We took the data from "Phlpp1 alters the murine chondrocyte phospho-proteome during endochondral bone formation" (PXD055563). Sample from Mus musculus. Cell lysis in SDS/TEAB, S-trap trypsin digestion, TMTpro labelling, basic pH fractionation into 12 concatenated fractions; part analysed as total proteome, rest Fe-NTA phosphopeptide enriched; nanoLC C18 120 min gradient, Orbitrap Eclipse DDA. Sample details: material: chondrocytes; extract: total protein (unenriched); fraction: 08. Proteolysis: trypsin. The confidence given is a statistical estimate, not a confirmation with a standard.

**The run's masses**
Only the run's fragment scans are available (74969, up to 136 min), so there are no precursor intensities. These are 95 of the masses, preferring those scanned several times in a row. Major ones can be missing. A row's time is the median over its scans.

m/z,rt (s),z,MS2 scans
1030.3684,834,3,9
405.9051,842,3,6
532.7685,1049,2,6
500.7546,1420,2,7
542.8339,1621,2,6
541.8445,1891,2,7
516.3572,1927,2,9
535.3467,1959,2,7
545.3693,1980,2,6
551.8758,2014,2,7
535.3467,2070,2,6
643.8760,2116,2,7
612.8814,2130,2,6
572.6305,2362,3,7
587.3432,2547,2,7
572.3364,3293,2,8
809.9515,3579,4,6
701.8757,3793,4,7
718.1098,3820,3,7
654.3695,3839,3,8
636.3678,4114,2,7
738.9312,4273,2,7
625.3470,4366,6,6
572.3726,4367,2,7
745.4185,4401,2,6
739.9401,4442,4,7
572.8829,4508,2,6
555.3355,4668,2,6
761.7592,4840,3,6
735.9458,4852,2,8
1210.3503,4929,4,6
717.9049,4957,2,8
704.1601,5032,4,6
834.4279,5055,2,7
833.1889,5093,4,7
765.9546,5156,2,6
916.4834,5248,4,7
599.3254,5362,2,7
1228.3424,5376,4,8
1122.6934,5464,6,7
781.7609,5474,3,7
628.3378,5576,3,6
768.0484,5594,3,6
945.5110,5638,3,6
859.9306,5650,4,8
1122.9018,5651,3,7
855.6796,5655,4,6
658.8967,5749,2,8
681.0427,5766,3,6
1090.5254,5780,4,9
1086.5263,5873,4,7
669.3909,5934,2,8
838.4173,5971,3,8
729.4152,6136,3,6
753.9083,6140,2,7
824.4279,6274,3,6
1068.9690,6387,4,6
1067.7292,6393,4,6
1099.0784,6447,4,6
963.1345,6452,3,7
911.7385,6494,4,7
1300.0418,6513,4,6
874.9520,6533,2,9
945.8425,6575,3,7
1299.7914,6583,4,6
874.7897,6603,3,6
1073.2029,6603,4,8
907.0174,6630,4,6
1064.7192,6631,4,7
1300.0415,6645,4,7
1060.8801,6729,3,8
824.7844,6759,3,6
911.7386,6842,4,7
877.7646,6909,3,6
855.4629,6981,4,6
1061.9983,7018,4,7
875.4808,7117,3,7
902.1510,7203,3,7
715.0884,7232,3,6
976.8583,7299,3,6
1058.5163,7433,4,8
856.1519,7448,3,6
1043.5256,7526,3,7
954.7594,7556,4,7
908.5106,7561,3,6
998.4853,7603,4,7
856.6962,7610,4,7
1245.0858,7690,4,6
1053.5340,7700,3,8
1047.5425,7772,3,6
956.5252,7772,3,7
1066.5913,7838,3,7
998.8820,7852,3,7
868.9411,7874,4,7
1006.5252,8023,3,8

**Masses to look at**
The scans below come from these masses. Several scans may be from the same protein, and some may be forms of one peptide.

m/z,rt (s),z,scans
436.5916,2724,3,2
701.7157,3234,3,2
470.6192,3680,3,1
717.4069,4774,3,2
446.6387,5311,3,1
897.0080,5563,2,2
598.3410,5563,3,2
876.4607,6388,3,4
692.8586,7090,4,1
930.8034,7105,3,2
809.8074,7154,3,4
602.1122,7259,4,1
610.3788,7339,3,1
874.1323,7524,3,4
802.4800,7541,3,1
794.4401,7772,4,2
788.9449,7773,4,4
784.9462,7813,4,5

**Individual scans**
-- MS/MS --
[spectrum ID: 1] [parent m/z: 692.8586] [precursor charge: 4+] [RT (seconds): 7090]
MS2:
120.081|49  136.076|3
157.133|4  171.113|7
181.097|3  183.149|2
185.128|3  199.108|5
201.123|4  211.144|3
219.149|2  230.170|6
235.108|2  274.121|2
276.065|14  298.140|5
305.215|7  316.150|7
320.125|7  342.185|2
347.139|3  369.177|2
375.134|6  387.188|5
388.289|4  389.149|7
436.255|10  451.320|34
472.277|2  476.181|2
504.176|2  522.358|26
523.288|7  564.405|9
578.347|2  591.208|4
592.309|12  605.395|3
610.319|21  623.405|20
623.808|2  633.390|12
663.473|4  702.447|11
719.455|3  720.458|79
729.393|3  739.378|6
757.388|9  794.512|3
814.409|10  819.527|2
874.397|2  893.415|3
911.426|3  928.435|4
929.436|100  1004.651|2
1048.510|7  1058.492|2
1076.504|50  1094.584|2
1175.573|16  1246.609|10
Top candidate: [TMTpro]-MSSFGDFVALSDIC[Carbamidomethyl]DVPTAK[TMTpro]
Confidence: almost certain
Assignments: {"929.436": "b6", "720.458": "y4", "1076.504": "b7", "120.081": "Imm-F", "451.320": "y1", "522.358": "y2", "610.319": "b3", "623.405": "y3", "1175.573": "b8", "276.065": "int(C[Carbamidomethyl]D)", "592.309": "b3-18", "702.447": "y4-18", "1246.609": "b9", "436.255": "b1", "814.409": "b5", "757.388": "b4", "316.150": "int(LSD)", "389.149": "int(DIC[Carbamidomethyl])", "1048.510": "a7", "171.113": "int(VA)", "320.125": "int(FGD)", "305.215": "cleaved tag", "523.288": "b2", "375.134": "int(C[Carbamidomethyl]DV)", "739.378": "b4-18", "387.188": "int(ALSD)", "298.140": "int(LSD-18)", "199.108": "int(PT)", "201.123": "int(LS)", "157.133": "int(AL-28)", "911.426": "b6-18", "185.128": "int(AL)", "605.395": "y3-18", "181.097": "int(PT-18)", "729.393": "a4", "1058.492": "b7-18", "1094.584": "y7", "819.527": "y5", "504.176": "int(DIC[Carbamidomethyl]D)", "235.108": "int(SF)", "476.181": "int(SDIC[Carbamidomethyl])", "274.121": "int(IC[Carbamidomethyl])"}

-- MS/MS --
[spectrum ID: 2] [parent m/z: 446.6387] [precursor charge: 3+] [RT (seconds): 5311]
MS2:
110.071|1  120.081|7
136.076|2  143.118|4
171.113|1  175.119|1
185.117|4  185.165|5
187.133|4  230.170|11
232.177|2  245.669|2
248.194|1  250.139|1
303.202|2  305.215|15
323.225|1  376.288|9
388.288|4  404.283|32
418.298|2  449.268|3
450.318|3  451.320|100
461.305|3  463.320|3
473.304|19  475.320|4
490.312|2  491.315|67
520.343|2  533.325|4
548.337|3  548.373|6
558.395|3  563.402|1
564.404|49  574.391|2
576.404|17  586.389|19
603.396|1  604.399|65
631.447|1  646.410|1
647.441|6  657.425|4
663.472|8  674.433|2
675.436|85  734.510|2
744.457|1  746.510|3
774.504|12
Top candidate: [TMTpro]-VSIAVIK[TMTpro]
Confidence: almost certain
Assignments: {"451.320": "y1", "675.436": "b4", "491.315": "b2", "604.399": "b3", "564.404": "y2", "404.283": "b1", "473.304": "b2-18", "586.389": "b3-18", "576.404": "a3", "305.215": "cleaved tag", "774.504": "b5", "376.288": "a1", "663.472": "y3", "647.441": "a4", "143.118": "int(AV-28)", "657.425": "b4-18", "463.320": "a2", "746.510": "a5", "734.510": "y4", "171.113": "int(AV)"}

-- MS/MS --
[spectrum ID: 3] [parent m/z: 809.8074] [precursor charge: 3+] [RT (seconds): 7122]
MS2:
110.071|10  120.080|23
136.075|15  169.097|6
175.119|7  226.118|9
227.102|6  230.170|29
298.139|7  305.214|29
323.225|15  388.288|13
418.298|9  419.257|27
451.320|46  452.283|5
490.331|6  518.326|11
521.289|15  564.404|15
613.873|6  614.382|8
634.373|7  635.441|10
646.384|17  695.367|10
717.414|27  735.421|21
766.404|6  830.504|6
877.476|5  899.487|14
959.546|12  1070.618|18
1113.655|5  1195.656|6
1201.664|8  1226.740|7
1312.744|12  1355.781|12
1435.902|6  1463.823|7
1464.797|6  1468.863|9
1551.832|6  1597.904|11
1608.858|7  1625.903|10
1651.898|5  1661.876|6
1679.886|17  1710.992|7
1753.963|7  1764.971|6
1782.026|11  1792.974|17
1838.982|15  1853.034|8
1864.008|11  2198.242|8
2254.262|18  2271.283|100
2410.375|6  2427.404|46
Top candidate: unidentified

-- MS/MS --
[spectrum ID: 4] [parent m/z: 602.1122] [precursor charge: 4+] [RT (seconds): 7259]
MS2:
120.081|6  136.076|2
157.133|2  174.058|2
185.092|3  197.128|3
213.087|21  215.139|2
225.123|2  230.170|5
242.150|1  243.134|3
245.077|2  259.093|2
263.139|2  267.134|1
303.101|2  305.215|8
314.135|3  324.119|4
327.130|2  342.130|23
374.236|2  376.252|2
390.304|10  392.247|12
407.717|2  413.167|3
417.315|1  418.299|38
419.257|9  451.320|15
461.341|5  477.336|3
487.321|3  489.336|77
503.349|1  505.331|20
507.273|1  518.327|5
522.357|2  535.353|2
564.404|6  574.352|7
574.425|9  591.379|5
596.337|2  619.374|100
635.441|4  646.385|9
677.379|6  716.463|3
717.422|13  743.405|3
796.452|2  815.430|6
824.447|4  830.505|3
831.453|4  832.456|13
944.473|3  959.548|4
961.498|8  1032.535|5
Top candidate: [TMTpro]-NVQALEIELQSQLALK[TMTpro]
Confidence: highly likely
Assignments: {"451.320": "y1", "717.422": "b4", "646.385": "b3", "419.257": "b1", "305.215": "cleaved tag", "564.404": "y2", "518.327": "b2", "959.548": "b6", "635.441": "y3", "830.505": "b5"}

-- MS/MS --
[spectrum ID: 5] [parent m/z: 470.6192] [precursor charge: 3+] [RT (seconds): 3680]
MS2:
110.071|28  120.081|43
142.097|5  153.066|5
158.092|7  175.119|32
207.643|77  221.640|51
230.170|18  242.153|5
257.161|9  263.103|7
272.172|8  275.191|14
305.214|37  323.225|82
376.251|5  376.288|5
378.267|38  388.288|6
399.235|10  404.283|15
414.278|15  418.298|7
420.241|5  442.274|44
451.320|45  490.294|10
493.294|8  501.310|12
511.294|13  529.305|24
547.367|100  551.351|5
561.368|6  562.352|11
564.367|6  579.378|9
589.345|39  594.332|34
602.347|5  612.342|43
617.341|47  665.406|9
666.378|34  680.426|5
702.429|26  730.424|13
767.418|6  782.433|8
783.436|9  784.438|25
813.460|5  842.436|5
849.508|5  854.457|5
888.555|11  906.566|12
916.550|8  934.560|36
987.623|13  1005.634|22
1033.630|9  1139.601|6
Top candidate: RLEAFLTQK[TMTpro]
Confidence: highly likely
Assignments: {"617.341": "b5", "451.320": "y1", "120.081": "Imm-F", "589.345": "a5", "305.214": "cleaved tag", "702.429": "a6", "730.424": "b6", "562.352": "y2-17", "399.235": "b3", "579.378": "y2", "561.368": "y2-18", "813.460": "b7-18", "680.426": "y3"}

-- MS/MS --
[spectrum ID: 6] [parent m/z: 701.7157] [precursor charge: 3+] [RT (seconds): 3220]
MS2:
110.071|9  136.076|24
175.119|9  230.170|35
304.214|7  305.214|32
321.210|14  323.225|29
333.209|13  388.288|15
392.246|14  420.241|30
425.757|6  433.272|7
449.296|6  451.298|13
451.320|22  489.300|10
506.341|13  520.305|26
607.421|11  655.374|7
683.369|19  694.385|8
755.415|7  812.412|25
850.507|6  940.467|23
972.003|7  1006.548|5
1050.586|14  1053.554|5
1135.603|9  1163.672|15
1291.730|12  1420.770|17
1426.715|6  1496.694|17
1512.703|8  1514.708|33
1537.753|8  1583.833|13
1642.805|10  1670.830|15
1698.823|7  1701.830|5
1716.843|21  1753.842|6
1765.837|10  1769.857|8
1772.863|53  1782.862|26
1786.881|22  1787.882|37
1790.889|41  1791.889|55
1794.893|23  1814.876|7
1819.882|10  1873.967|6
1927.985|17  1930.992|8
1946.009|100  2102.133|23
Top candidate: [TMTpro]-SQYEQLAEQN[Deamidated]RK[TMTpro]
Confidence: highly likely
Assignments: {"305.214": "cleaved tag", "520.305": "b2", "812.412": "b4", "136.076": "Imm-Y", "940.467": "b5", "451.320": "y1", "683.369": "b3", "1420.770": "y9", "1163.672": "y7", "1050.586": "y6", "392.246": "b1", "1583.833": "y10", "1291.730": "y8", "607.421": "y2", "304.214": "y2(2+)", "655.374": "a3", "850.507": "y4", "425.757": "y4(2+)", "1053.554": "b6"}

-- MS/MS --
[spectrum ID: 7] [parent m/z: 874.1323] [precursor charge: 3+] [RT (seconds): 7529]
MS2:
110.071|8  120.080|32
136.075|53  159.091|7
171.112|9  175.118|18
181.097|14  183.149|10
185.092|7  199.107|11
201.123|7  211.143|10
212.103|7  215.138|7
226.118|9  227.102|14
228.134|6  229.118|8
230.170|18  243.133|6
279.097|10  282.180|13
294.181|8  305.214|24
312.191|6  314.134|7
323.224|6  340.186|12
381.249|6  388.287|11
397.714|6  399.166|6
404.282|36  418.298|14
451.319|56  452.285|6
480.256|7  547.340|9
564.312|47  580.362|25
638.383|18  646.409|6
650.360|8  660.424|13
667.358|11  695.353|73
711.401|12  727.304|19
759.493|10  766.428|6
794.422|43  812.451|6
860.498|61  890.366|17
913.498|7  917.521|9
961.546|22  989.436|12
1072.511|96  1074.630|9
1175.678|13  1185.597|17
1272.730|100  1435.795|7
Top candidate: [TMTpro]-VC[Carbamidomethyl]MVYDLYPTLTPLAVAYAR
Confidence: almost certain
Assignments: {"1272.730": "y12", "1072.511": "b6", "695.353": "b3", "860.498": "y8", "136.075": "Imm-Y", "564.312": "b2", "794.422": "b4", "404.282": "b1", "305.214": "cleaved tag", "961.546": "y9", "175.118": "y1", "1185.597": "b7", "181.097": "int(PT-18)", "282.180": "int(PLA)", "1175.678": "y11", "199.107": "int(PT)", "667.358": "a3", "279.097": "int(YD)", "183.149": "int(PL-28)", "211.143": "int(PL)", "1074.630": "y10", "171.112": "int(AV)", "294.181": "int(PTL-18)", "229.118": "int(DL)", "650.360": "y6", "1435.795": "y13", "480.256": "y4", "215.138": "int(TL)", "201.123": "int(DL-28)", "452.285": "int(PLAVA)", "766.428": "y14-17(2+)", "381.249": "int(PLAV)", "312.191": "int(PTL)"}

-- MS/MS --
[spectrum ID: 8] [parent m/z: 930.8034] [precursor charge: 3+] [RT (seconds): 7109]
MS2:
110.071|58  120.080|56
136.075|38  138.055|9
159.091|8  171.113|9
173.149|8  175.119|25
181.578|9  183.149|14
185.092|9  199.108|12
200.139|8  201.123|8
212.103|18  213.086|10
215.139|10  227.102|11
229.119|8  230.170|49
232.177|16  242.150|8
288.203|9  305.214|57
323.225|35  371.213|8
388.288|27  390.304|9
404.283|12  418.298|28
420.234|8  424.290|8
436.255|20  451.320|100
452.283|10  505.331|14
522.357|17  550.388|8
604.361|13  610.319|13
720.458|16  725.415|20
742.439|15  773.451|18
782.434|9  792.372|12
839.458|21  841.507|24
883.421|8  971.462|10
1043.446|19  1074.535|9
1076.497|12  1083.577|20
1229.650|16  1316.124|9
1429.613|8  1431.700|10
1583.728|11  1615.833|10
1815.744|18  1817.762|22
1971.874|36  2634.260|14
Against scan 1, the neutral mass is about 21.98 Da heavier. The peaks in common include that scan's b1, b3, b7, y1, y2 and y4.
Top candidate: [TMTpro]-MSSFGDFVALSDIC[Carbamidomethyl]DVPTAK[TMTpro] and a sodium ion in place of a proton (+21.982 Da), position not fixed by the fragments
Confidence: highly likely
Assignments: {"451.320": "y1", "305.214": "cleaved tag", "120.080": "Imm-F", "1971.874": "b15", "436.255": "b1", "522.357": "y2", "720.458": "y4", "505.331": "y2-17", "610.319": "b3", "1076.497": "b7", "1583.728": "b12", "1431.700": "y10", "1615.833": "y12"}

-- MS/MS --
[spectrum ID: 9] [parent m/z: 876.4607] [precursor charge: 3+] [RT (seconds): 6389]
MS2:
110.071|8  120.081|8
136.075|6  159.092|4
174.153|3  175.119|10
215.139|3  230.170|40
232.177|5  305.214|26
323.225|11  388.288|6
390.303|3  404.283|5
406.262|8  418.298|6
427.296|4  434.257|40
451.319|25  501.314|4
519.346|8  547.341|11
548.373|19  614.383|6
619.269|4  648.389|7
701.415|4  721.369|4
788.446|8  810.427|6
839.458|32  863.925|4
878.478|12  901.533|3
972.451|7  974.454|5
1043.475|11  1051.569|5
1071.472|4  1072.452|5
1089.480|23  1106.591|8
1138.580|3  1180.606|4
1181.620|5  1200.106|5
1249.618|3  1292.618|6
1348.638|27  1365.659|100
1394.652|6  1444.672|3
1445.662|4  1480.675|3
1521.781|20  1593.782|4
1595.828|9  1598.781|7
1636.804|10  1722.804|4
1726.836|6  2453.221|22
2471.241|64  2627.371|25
Top candidate: [TMTpro]-ELTTEIDNNIEQISSYK[TMTpro] plus a sodium ion in place of a proton (+21.982 Da), site not determined
Confidence: highly likely
Assignments: {"434.257": "b1", "305.214": "cleaved tag", "2627.371": "precursor", "451.319": "y1", "1521.781": "y10", "878.478": "b5", "547.341": "b2", "1636.804": "y11", "788.446": "y4", "406.262": "a1", "519.346": "a2", "1106.591": "b7", "1598.781": "b11", "648.389": "b3", "136.075": "Imm-Y", "1726.836": "b12", "614.383": "y2", "701.415": "y3", "1180.606": "y7", "901.533": "y5"}

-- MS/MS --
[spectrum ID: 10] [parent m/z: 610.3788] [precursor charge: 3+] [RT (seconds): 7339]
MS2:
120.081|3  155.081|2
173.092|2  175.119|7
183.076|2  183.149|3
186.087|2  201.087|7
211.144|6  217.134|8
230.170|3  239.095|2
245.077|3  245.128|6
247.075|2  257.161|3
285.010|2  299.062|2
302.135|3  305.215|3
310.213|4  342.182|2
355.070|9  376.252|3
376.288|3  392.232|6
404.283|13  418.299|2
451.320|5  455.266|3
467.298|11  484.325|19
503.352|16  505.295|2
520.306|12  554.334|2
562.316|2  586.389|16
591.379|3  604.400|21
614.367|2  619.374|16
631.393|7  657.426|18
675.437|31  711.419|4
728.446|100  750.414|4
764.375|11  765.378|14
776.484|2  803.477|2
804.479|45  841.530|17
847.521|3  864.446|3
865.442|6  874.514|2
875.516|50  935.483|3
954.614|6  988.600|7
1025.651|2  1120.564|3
Top candidate: [TMTpro]-VVTAEAIIPFPLVR
Confidence: almost certain
Assignments: {"728.446": "y6", "875.516": "b6", "804.479": "b5", "675.437": "b4", "604.400": "b3", "484.325": "y4", "657.426": "b4-18", "841.530": "y7", "586.389": "b3-18", "503.352": "b2", "404.283": "b1", "467.298": "y4-17", "217.134": "int(PF-28)", "175.119": "y1", "988.600": "b7", "201.087": "int(AE)", "631.393": "y5", "245.128": "int(PF)", "954.614": "y8", "211.144": "int(IP)", "310.213": "int(PLV)", "711.419": "y6-17", "305.215": "cleaved tag", "183.149": "int(IP-28)", "455.266": "int(IPFP)", "120.081": "Imm-F", "257.161": "y2-17", "376.288": "a1", "847.521": "a6", "302.135": "int(TAE)", "776.484": "a5", "183.076": "int(AE-18)", "1025.651": "y9", "342.182": "int(PFP)", "614.367": "y5-17", "173.092": "int(TA)", "155.081": "int(TA-18)", "554.334": "int(PFPLV)"}

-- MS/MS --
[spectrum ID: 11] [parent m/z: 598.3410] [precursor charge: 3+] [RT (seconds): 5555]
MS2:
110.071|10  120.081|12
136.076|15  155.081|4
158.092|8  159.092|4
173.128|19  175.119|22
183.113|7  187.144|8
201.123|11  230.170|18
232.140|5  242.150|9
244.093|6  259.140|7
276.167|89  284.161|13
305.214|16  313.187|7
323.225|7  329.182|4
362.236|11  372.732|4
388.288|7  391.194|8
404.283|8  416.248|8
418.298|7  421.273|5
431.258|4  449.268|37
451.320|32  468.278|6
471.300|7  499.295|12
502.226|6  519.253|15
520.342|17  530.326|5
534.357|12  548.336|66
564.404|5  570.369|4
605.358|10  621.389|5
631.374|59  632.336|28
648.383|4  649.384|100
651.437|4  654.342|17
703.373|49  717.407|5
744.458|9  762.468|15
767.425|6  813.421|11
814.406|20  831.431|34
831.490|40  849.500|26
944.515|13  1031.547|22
Top candidate: [TMTpro]-GSVTISLQALQDTR
Confidence: almost certain
Assignments: {"649.384": "b4", "276.167": "y2", "548.336": "b3", "631.374": "b4-18", "703.373": "y6", "831.490": "b6-18", "449.268": "b2", "831.431": "y7", "632.336": "y5", "849.500": "b6", "175.119": "y1", "1031.547": "y9", "814.406": "y7-17", "173.128": "int(VT-28)", "520.342": "a3", "305.214": "cleaved tag", "519.253": "y4", "762.468": "b5", "944.515": "y8", "362.236": "b1", "813.421": "y7-18", "201.123": "int(VT)", "242.150": "int(LQ)", "744.458": "b5-18", "391.194": "y3", "158.092": "y1-17", "259.140": "y2-17", "313.187": "int(LQA)", "183.113": "int(VT-18)", "502.226": "y4-17", "244.093": "int(QD)", "530.326": "b3-18", "621.389": "a4", "421.273": "a2", "431.258": "b2-18", "329.182": "int(SLQ)"}

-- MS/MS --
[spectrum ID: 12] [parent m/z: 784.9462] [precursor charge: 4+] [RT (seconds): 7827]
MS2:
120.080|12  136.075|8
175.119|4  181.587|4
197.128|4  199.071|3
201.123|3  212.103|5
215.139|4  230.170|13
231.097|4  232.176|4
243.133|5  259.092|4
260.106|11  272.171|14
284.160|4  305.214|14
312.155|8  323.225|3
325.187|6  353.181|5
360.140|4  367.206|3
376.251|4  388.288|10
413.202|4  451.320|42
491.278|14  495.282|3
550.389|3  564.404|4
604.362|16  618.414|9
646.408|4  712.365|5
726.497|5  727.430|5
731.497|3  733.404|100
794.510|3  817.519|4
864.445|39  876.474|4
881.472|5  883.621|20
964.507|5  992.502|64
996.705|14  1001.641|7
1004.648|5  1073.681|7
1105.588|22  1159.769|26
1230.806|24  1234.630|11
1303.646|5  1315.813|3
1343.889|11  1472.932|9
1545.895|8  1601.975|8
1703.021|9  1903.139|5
Top candidate: [TMTpro]-ADLEMQIESLTEELAYLK[TMTpro]K[TMTpro]
Confidence: almost certain
Assignments: {"733.404": "b4", "992.502": "b6", "451.320": "y1", "864.445": "b5", "1159.769": "y4", "1230.806": "y5", "1105.588": "b7", "883.621": "y2", "604.362": "b3", "491.278": "b2", "996.705": "y3", "305.214": "cleaved tag", "260.106": "int(MQ)", "1234.630": "b8", "1343.889": "y6", "1703.021": "y9", "1472.932": "y7", "136.075": "Imm-Y", "1601.975": "y8", "964.507": "a6", "1303.646": "b9-18", "1903.139": "y11", "243.133": "int(LE)", "376.251": "b1", "231.097": "int(TE)", "215.139": "int(LT)", "197.128": "int(LT-18)", "259.092": "int(EE)", "360.140": "int(TEE)", "201.123": "int(SL)"}

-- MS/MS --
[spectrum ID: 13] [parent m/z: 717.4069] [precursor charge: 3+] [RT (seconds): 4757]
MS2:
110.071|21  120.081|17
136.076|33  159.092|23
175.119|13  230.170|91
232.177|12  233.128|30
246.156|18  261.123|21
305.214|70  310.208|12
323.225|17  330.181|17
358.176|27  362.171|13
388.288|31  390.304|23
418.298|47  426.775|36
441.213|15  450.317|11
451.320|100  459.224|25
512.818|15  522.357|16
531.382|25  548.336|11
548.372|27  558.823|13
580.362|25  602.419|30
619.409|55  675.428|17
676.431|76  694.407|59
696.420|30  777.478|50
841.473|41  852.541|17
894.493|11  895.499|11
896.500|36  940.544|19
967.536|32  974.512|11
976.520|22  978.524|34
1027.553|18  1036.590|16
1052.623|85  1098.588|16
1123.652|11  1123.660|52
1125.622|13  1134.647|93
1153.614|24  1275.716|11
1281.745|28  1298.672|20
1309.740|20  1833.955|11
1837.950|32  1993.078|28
Top candidate: [TMTpro]-K[TMTpro]DAEAWFNEK[TMTpro]
Confidence: almost certain
Assignments: {"451.320": "y1", "1052.623": "b4", "305.214": "cleaved tag", "694.407": "y3", "1123.660": "b5", "841.473": "y4", "426.775": "b2(2+)", "1281.745": "a6", "580.362": "y2", "159.092": "Imm-W", "1309.740": "b6", "1298.672": "y8", "1027.553": "y5", "120.081": "Imm-F", "852.541": "b2", "1098.588": "y6"}

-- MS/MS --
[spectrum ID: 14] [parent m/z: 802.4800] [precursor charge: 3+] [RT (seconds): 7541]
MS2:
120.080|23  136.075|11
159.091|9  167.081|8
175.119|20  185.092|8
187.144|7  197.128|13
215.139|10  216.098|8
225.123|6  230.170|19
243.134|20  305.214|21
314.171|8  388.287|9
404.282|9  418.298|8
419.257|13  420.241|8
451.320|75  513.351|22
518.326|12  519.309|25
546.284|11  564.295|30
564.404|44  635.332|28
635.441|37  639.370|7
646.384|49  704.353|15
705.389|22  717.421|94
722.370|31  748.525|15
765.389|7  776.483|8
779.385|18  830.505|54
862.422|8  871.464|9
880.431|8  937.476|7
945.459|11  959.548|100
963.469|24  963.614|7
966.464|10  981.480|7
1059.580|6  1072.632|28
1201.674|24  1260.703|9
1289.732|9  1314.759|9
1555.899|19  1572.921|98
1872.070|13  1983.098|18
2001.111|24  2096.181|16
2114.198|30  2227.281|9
Same neutral mass as scan 4, in a different charge state, but 5 min later. Shared peaks include scan 4's b2, b3, b4, b5, b6, y1, y2 and y3.
Top candidate: [TMTpro]-NVQALEIELQSQLALK[TMTpro]
Confidence: almost certain
Assignments: {"959.548": "b6", "717.421": "b4", "451.320": "y1", "830.505": "b5", "646.384": "b3", "564.404": "y2", "635.441": "y3", "1072.632": "b7", "1201.674": "b8", "305.214": "cleaved tag", "243.134": "int(LE)", "748.525": "y4", "419.257": "b1", "518.326": "b2", "215.139": "int(LE-28)", "1314.759": "b9", "216.098": "int(QS)", "314.171": "int(ALE)", "963.614": "y6", "225.123": "int(LE-18)"}

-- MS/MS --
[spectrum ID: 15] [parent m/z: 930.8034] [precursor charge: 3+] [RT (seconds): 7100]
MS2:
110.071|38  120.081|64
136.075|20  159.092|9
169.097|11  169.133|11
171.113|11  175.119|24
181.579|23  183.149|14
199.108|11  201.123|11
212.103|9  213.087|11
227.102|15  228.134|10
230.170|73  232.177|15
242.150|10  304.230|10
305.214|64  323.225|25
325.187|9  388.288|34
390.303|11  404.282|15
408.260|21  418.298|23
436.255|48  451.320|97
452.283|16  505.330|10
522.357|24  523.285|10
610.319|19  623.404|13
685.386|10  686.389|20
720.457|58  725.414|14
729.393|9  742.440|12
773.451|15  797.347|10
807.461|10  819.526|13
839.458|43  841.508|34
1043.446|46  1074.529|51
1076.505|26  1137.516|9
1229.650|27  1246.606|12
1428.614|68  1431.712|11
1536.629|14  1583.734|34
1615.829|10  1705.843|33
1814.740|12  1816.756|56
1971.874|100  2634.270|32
The same precursor as scan 8 and at about the same time. Recurring here: scan 8's b7, b12, b15, y1, y2, y4, y10 and y12.
Top candidate: [TMTpro]-MSSFGDFVALSDIC[Carbamidomethyl]DVPTAK[TMTpro], carrying a sodium ion in place of a proton (+21.982 Da) at an undetermined site
Confidence: highly likely
Assignments: {"1971.874": "b15", "451.320": "y1", "305.214": "cleaved tag", "120.081": "Imm-F", "720.457": "y4", "436.255": "b1", "1583.734": "b12", "1076.505": "b7", "522.357": "y2", "408.260": "a1", "610.319": "b3", "819.526": "y5", "623.404": "y3", "1246.606": "b9", "1431.712": "y10", "523.285": "b2", "1615.829": "y12", "505.330": "y2-17"}

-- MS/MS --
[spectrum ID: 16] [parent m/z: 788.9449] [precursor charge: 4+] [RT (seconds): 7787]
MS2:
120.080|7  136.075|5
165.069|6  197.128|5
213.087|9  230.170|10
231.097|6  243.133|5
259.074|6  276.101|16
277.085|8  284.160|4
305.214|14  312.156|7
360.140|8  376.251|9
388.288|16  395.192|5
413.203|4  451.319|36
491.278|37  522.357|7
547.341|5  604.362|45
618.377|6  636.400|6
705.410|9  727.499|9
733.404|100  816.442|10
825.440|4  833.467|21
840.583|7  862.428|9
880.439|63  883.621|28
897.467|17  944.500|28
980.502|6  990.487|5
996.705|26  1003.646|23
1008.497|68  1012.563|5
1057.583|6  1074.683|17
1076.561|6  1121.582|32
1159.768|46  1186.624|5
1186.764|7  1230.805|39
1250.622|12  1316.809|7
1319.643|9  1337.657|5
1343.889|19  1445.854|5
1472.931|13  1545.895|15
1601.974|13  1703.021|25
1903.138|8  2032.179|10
Relative to scan 12, this peptide measures about 15.99 Da heavier. Recurring here: that scan's y3, y4, y5, y6, y7, y8, y9 and y11. Shifted by that mass: scan 12's b5 to 880.439, b6 to 1008.497, b7 to 1121.582, b8 to 1250.622.
Top candidate: [TMTpro]-ADLEM[Oxidation]QIESLTEELAYLK[TMTpro]K[TMTpro]
Confidence: almost certain
Assignments: {"733.404": "b4", "1008.497": "b6", "880.439": "b5", "1159.768": "y4", "604.362": "b3", "1230.805": "y5", "491.278": "b2", "451.319": "y1", "1121.582": "b7", "944.500": "b6-64", "883.621": "y2", "996.705": "y3", "1703.021": "y9", "1343.889": "y6", "276.101": "int(M[Oxidation]Q)", "305.214": "cleaved tag", "1601.974": "y8", "1472.931": "y7", "1250.622": "b8", "816.442": "b5-64", "2032.179": "y12", "376.251": "b1", "1319.643": "b9-18", "213.087": "int(TE-18)", "862.428": "b5-18", "705.410": "a4", "1903.138": "y11", "360.140": "int(TEE)", "277.085": "int(EM[Oxidation])", "1057.583": "b7-64", "231.097": "int(TE)", "259.074": "int(EM[Oxidation]-18)", "980.502": "a6", "136.075": "Imm-Y", "1337.657": "b9", "243.133": "int(LE)", "1186.624": "b8-64", "990.487": "b6-18"}

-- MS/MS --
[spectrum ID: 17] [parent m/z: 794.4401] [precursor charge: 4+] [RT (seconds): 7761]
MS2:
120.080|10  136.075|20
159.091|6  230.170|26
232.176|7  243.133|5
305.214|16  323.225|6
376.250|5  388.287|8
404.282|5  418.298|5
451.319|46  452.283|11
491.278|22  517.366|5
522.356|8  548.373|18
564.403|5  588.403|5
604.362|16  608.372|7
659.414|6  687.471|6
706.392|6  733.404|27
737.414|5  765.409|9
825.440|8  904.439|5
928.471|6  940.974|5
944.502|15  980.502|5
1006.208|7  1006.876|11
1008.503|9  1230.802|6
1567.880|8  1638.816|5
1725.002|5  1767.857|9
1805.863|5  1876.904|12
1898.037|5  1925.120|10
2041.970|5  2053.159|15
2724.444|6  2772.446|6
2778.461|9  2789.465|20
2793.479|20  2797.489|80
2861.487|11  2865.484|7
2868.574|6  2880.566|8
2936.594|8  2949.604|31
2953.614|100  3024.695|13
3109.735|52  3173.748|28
Against scan 16, this peptide measures about 21.98 Da heavier. Recurring here: that scan's b1, b2, b3, b4, b6, y1 and y5. Moved by the same mass: that scan's y9 to 1725.002, y11 to 1925.120.
Top candidate: [TMTpro]-ADLEM[Oxidation]QIESLTEELAYLK[TMTpro]K[TMTpro] with a sodium ion in place of a proton (+21.982 Da); the site is not settled
Confidence: highly likely
Assignments: {"451.319": "y1", "733.404": "b4", "491.278": "b2", "136.075": "Imm-Y", "604.362": "b3", "305.214": "cleaved tag", "944.502": "b6-64", "1925.120": "y11", "1008.503": "b6", "1767.857": "b13-64", "2724.444": "b18", "1230.802": "y5", "376.250": "b1", "1638.816": "b12-64", "980.502": "a6", "1725.002": "y9"}

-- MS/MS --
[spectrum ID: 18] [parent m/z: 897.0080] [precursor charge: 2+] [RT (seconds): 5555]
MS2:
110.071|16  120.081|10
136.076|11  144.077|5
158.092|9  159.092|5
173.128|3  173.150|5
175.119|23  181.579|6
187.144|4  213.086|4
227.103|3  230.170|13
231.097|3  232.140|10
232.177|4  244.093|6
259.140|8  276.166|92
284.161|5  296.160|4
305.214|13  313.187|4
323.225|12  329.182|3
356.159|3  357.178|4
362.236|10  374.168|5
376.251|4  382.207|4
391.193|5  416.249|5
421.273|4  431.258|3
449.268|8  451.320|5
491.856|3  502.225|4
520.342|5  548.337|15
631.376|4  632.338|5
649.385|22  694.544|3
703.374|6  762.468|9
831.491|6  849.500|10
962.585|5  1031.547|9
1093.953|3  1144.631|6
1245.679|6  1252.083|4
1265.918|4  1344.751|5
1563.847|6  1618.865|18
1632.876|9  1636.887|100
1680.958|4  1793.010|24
Same neutral mass as scan 11, at another charge and at about the same time. Recurring here: that scan's b5, b6, y1, y2, y3, y5, y6 and y9.
Top candidate: [TMTpro]-GSVTISLQALQDTR
Confidence: almost certain
Assignments: {"276.166": "y2", "1793.010": "precursor", "175.119": "y1", "649.385": "b4", "548.337": "b3", "305.214": "cleaved tag", "362.236": "b1", "849.500": "b6", "158.092": "y1-17", "762.468": "b5", "1031.547": "y9", "259.140": "y2-17", "449.268": "b2", "703.374": "y6", "1245.679": "y11", "831.491": "b6-18", "1144.631": "y10", "244.093": "int(QD)", "391.193": "y3", "520.342": "a3", "1344.751": "y12", "962.585": "b7", "632.338": "y5", "374.168": "y3-17", "631.376": "b4-18", "357.178": "int(LQD)", "502.225": "y4-17", "313.187": "int(LQA)", "421.273": "a2", "329.182": "int(SLQ)", "431.258": "b2-18"}

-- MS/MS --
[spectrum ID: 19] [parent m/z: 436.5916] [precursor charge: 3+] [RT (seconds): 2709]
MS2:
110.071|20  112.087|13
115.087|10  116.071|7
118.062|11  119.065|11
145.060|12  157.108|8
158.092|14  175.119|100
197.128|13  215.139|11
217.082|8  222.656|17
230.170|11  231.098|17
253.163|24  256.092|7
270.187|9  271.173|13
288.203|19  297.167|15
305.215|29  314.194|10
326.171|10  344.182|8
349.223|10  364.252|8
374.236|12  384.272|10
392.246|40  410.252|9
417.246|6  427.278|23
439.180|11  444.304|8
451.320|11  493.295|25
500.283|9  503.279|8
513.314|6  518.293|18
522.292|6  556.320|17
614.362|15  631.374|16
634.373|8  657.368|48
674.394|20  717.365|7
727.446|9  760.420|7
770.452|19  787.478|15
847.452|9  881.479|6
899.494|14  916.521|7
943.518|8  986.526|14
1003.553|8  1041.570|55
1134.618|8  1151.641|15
Top candidate: [TMTpro]-SEITELRR
Confidence: almost certain
Assignments: {"175.119": "y1", "657.368": "y5-17", "392.246": "b1", "305.215": "cleaved tag", "493.295": "a2", "427.278": "y3-17", "674.394": "y5", "770.452": "y6-17", "556.320": "y4-17", "222.656": "y3(2+)", "231.098": "int(TE)", "787.478": "y6", "158.092": "y1-17", "899.494": "y7-17", "197.128": "int(IT-18)", "112.087": "Imm-R-17", "215.139": "int(IT)", "326.171": "int(EIT-18)", "314.194": "y2-17", "500.283": "int(TELR)", "634.373": "b3", "503.279": "b2-18", "344.182": "int(EIT)", "364.252": "a1", "157.108": "y1-18", "444.304": "y3", "916.521": "y7"}

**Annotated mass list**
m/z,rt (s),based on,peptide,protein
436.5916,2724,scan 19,[TMTpro]-SEITELRR,"KRT10 of Homo sapiens (or a close relative), a contaminant"
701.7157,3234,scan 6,[TMTpro]-SQYEQLAEQN[Deamidated]RK[TMTpro],"KRT10 of Homo sapiens (or a close relative), a contaminant"
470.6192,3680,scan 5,RLEAFLTQK[TMTpro],Map2k1 (or a close relative)
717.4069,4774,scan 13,[TMTpro]-K[TMTpro]DAEAWFNEK[TMTpro],"KRT10 of Homo sapiens (or a close relative), a contaminant"
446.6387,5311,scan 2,[TMTpro]-VSIAVIK[TMTpro],Map2k1
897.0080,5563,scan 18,[TMTpro]-GSVTISLQALQDTR,Lnpep
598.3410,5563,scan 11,[TMTpro]-GSVTISLQALQDTR,Lnpep
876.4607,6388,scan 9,[TMTpro]-ELTTEIDNNIEQISSYK[TMTpro] with a sodium ion in place of a proton (+21.982 Da); the site is not settled,"KRT10 of Homo sapiens (or a close relative), a contaminant"
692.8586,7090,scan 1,[TMTpro]-MSSFGDFVALSDIC[Carbamidomethyl]DVPTAK[TMTpro],Atic
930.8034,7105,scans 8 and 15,"[TMTpro]-MSSFGDFVALSDIC[Carbamidomethyl]DVPTAK[TMTpro] and a sodium ion in place of a proton (+21.982 Da), position not fixed by the fragments",Atic
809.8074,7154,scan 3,unassigned,-
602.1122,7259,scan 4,[TMTpro]-NVQALEIELQSQLALK[TMTpro],"KRT10 of Homo sapiens (or a close relative), a contaminant"
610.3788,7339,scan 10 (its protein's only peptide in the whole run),[TMTpro]-VVTAEAIIPFPLVR,Msto1 (rests on one peptide)
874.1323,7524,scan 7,[TMTpro]-VC[Carbamidomethyl]MVYDLYPTLTPLAVAYAR,Atic
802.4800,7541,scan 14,[TMTpro]-NVQALEIELQSQLALK[TMTpro],"KRT10 of Homo sapiens (or a close relative), a contaminant"
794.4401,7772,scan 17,"[TMTpro]-ADLEM[Oxidation]QIESLTEELAYLK[TMTpro]K[TMTpro] and a sodium ion in place of a proton (+21.982 Da), position not fixed by the fragments","KRT10 of Homo sapiens (or a close relative), a contaminant"
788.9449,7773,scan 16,[TMTpro]-ADLEM[Oxidation]QIESLTEELAYLK[TMTpro]K[TMTpro],"KRT10 of Homo sapiens (or a close relative), a contaminant"
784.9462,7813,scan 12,[TMTpro]-ADLEMQIESLTEELAYLK[TMTpro]K[TMTpro],"KRT10 of Homo sapiens (or a close relative), a contaminant"

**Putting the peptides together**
- Scans 1, 7, 8 and 15: 2 peptides of Bifunctional purine biosynthesis protein ATIC (Atic, Q9CWJ9). These scans cover residues 286-305 and 312-331 of its 592 residues.
- Scans 2 and 5: 2 peptides of Dual specificity mitogen-activated protein kinase kinase 1 (Map2k1, P31938). These scans cover residues 49-57 and 169-175 of its 393 residues. 1 of the peptides could also come from a close relative.
- Scans 4, 6, 9, 12, 13, 14, 16, 17 and 19: 6 peptides of Keratin, type I cytoskeletal 10 (KRT10, P13645, Homo sapiens), a common contaminant. These scans cover residues 267-285, 323-343 and 346-386 of its 584 residues.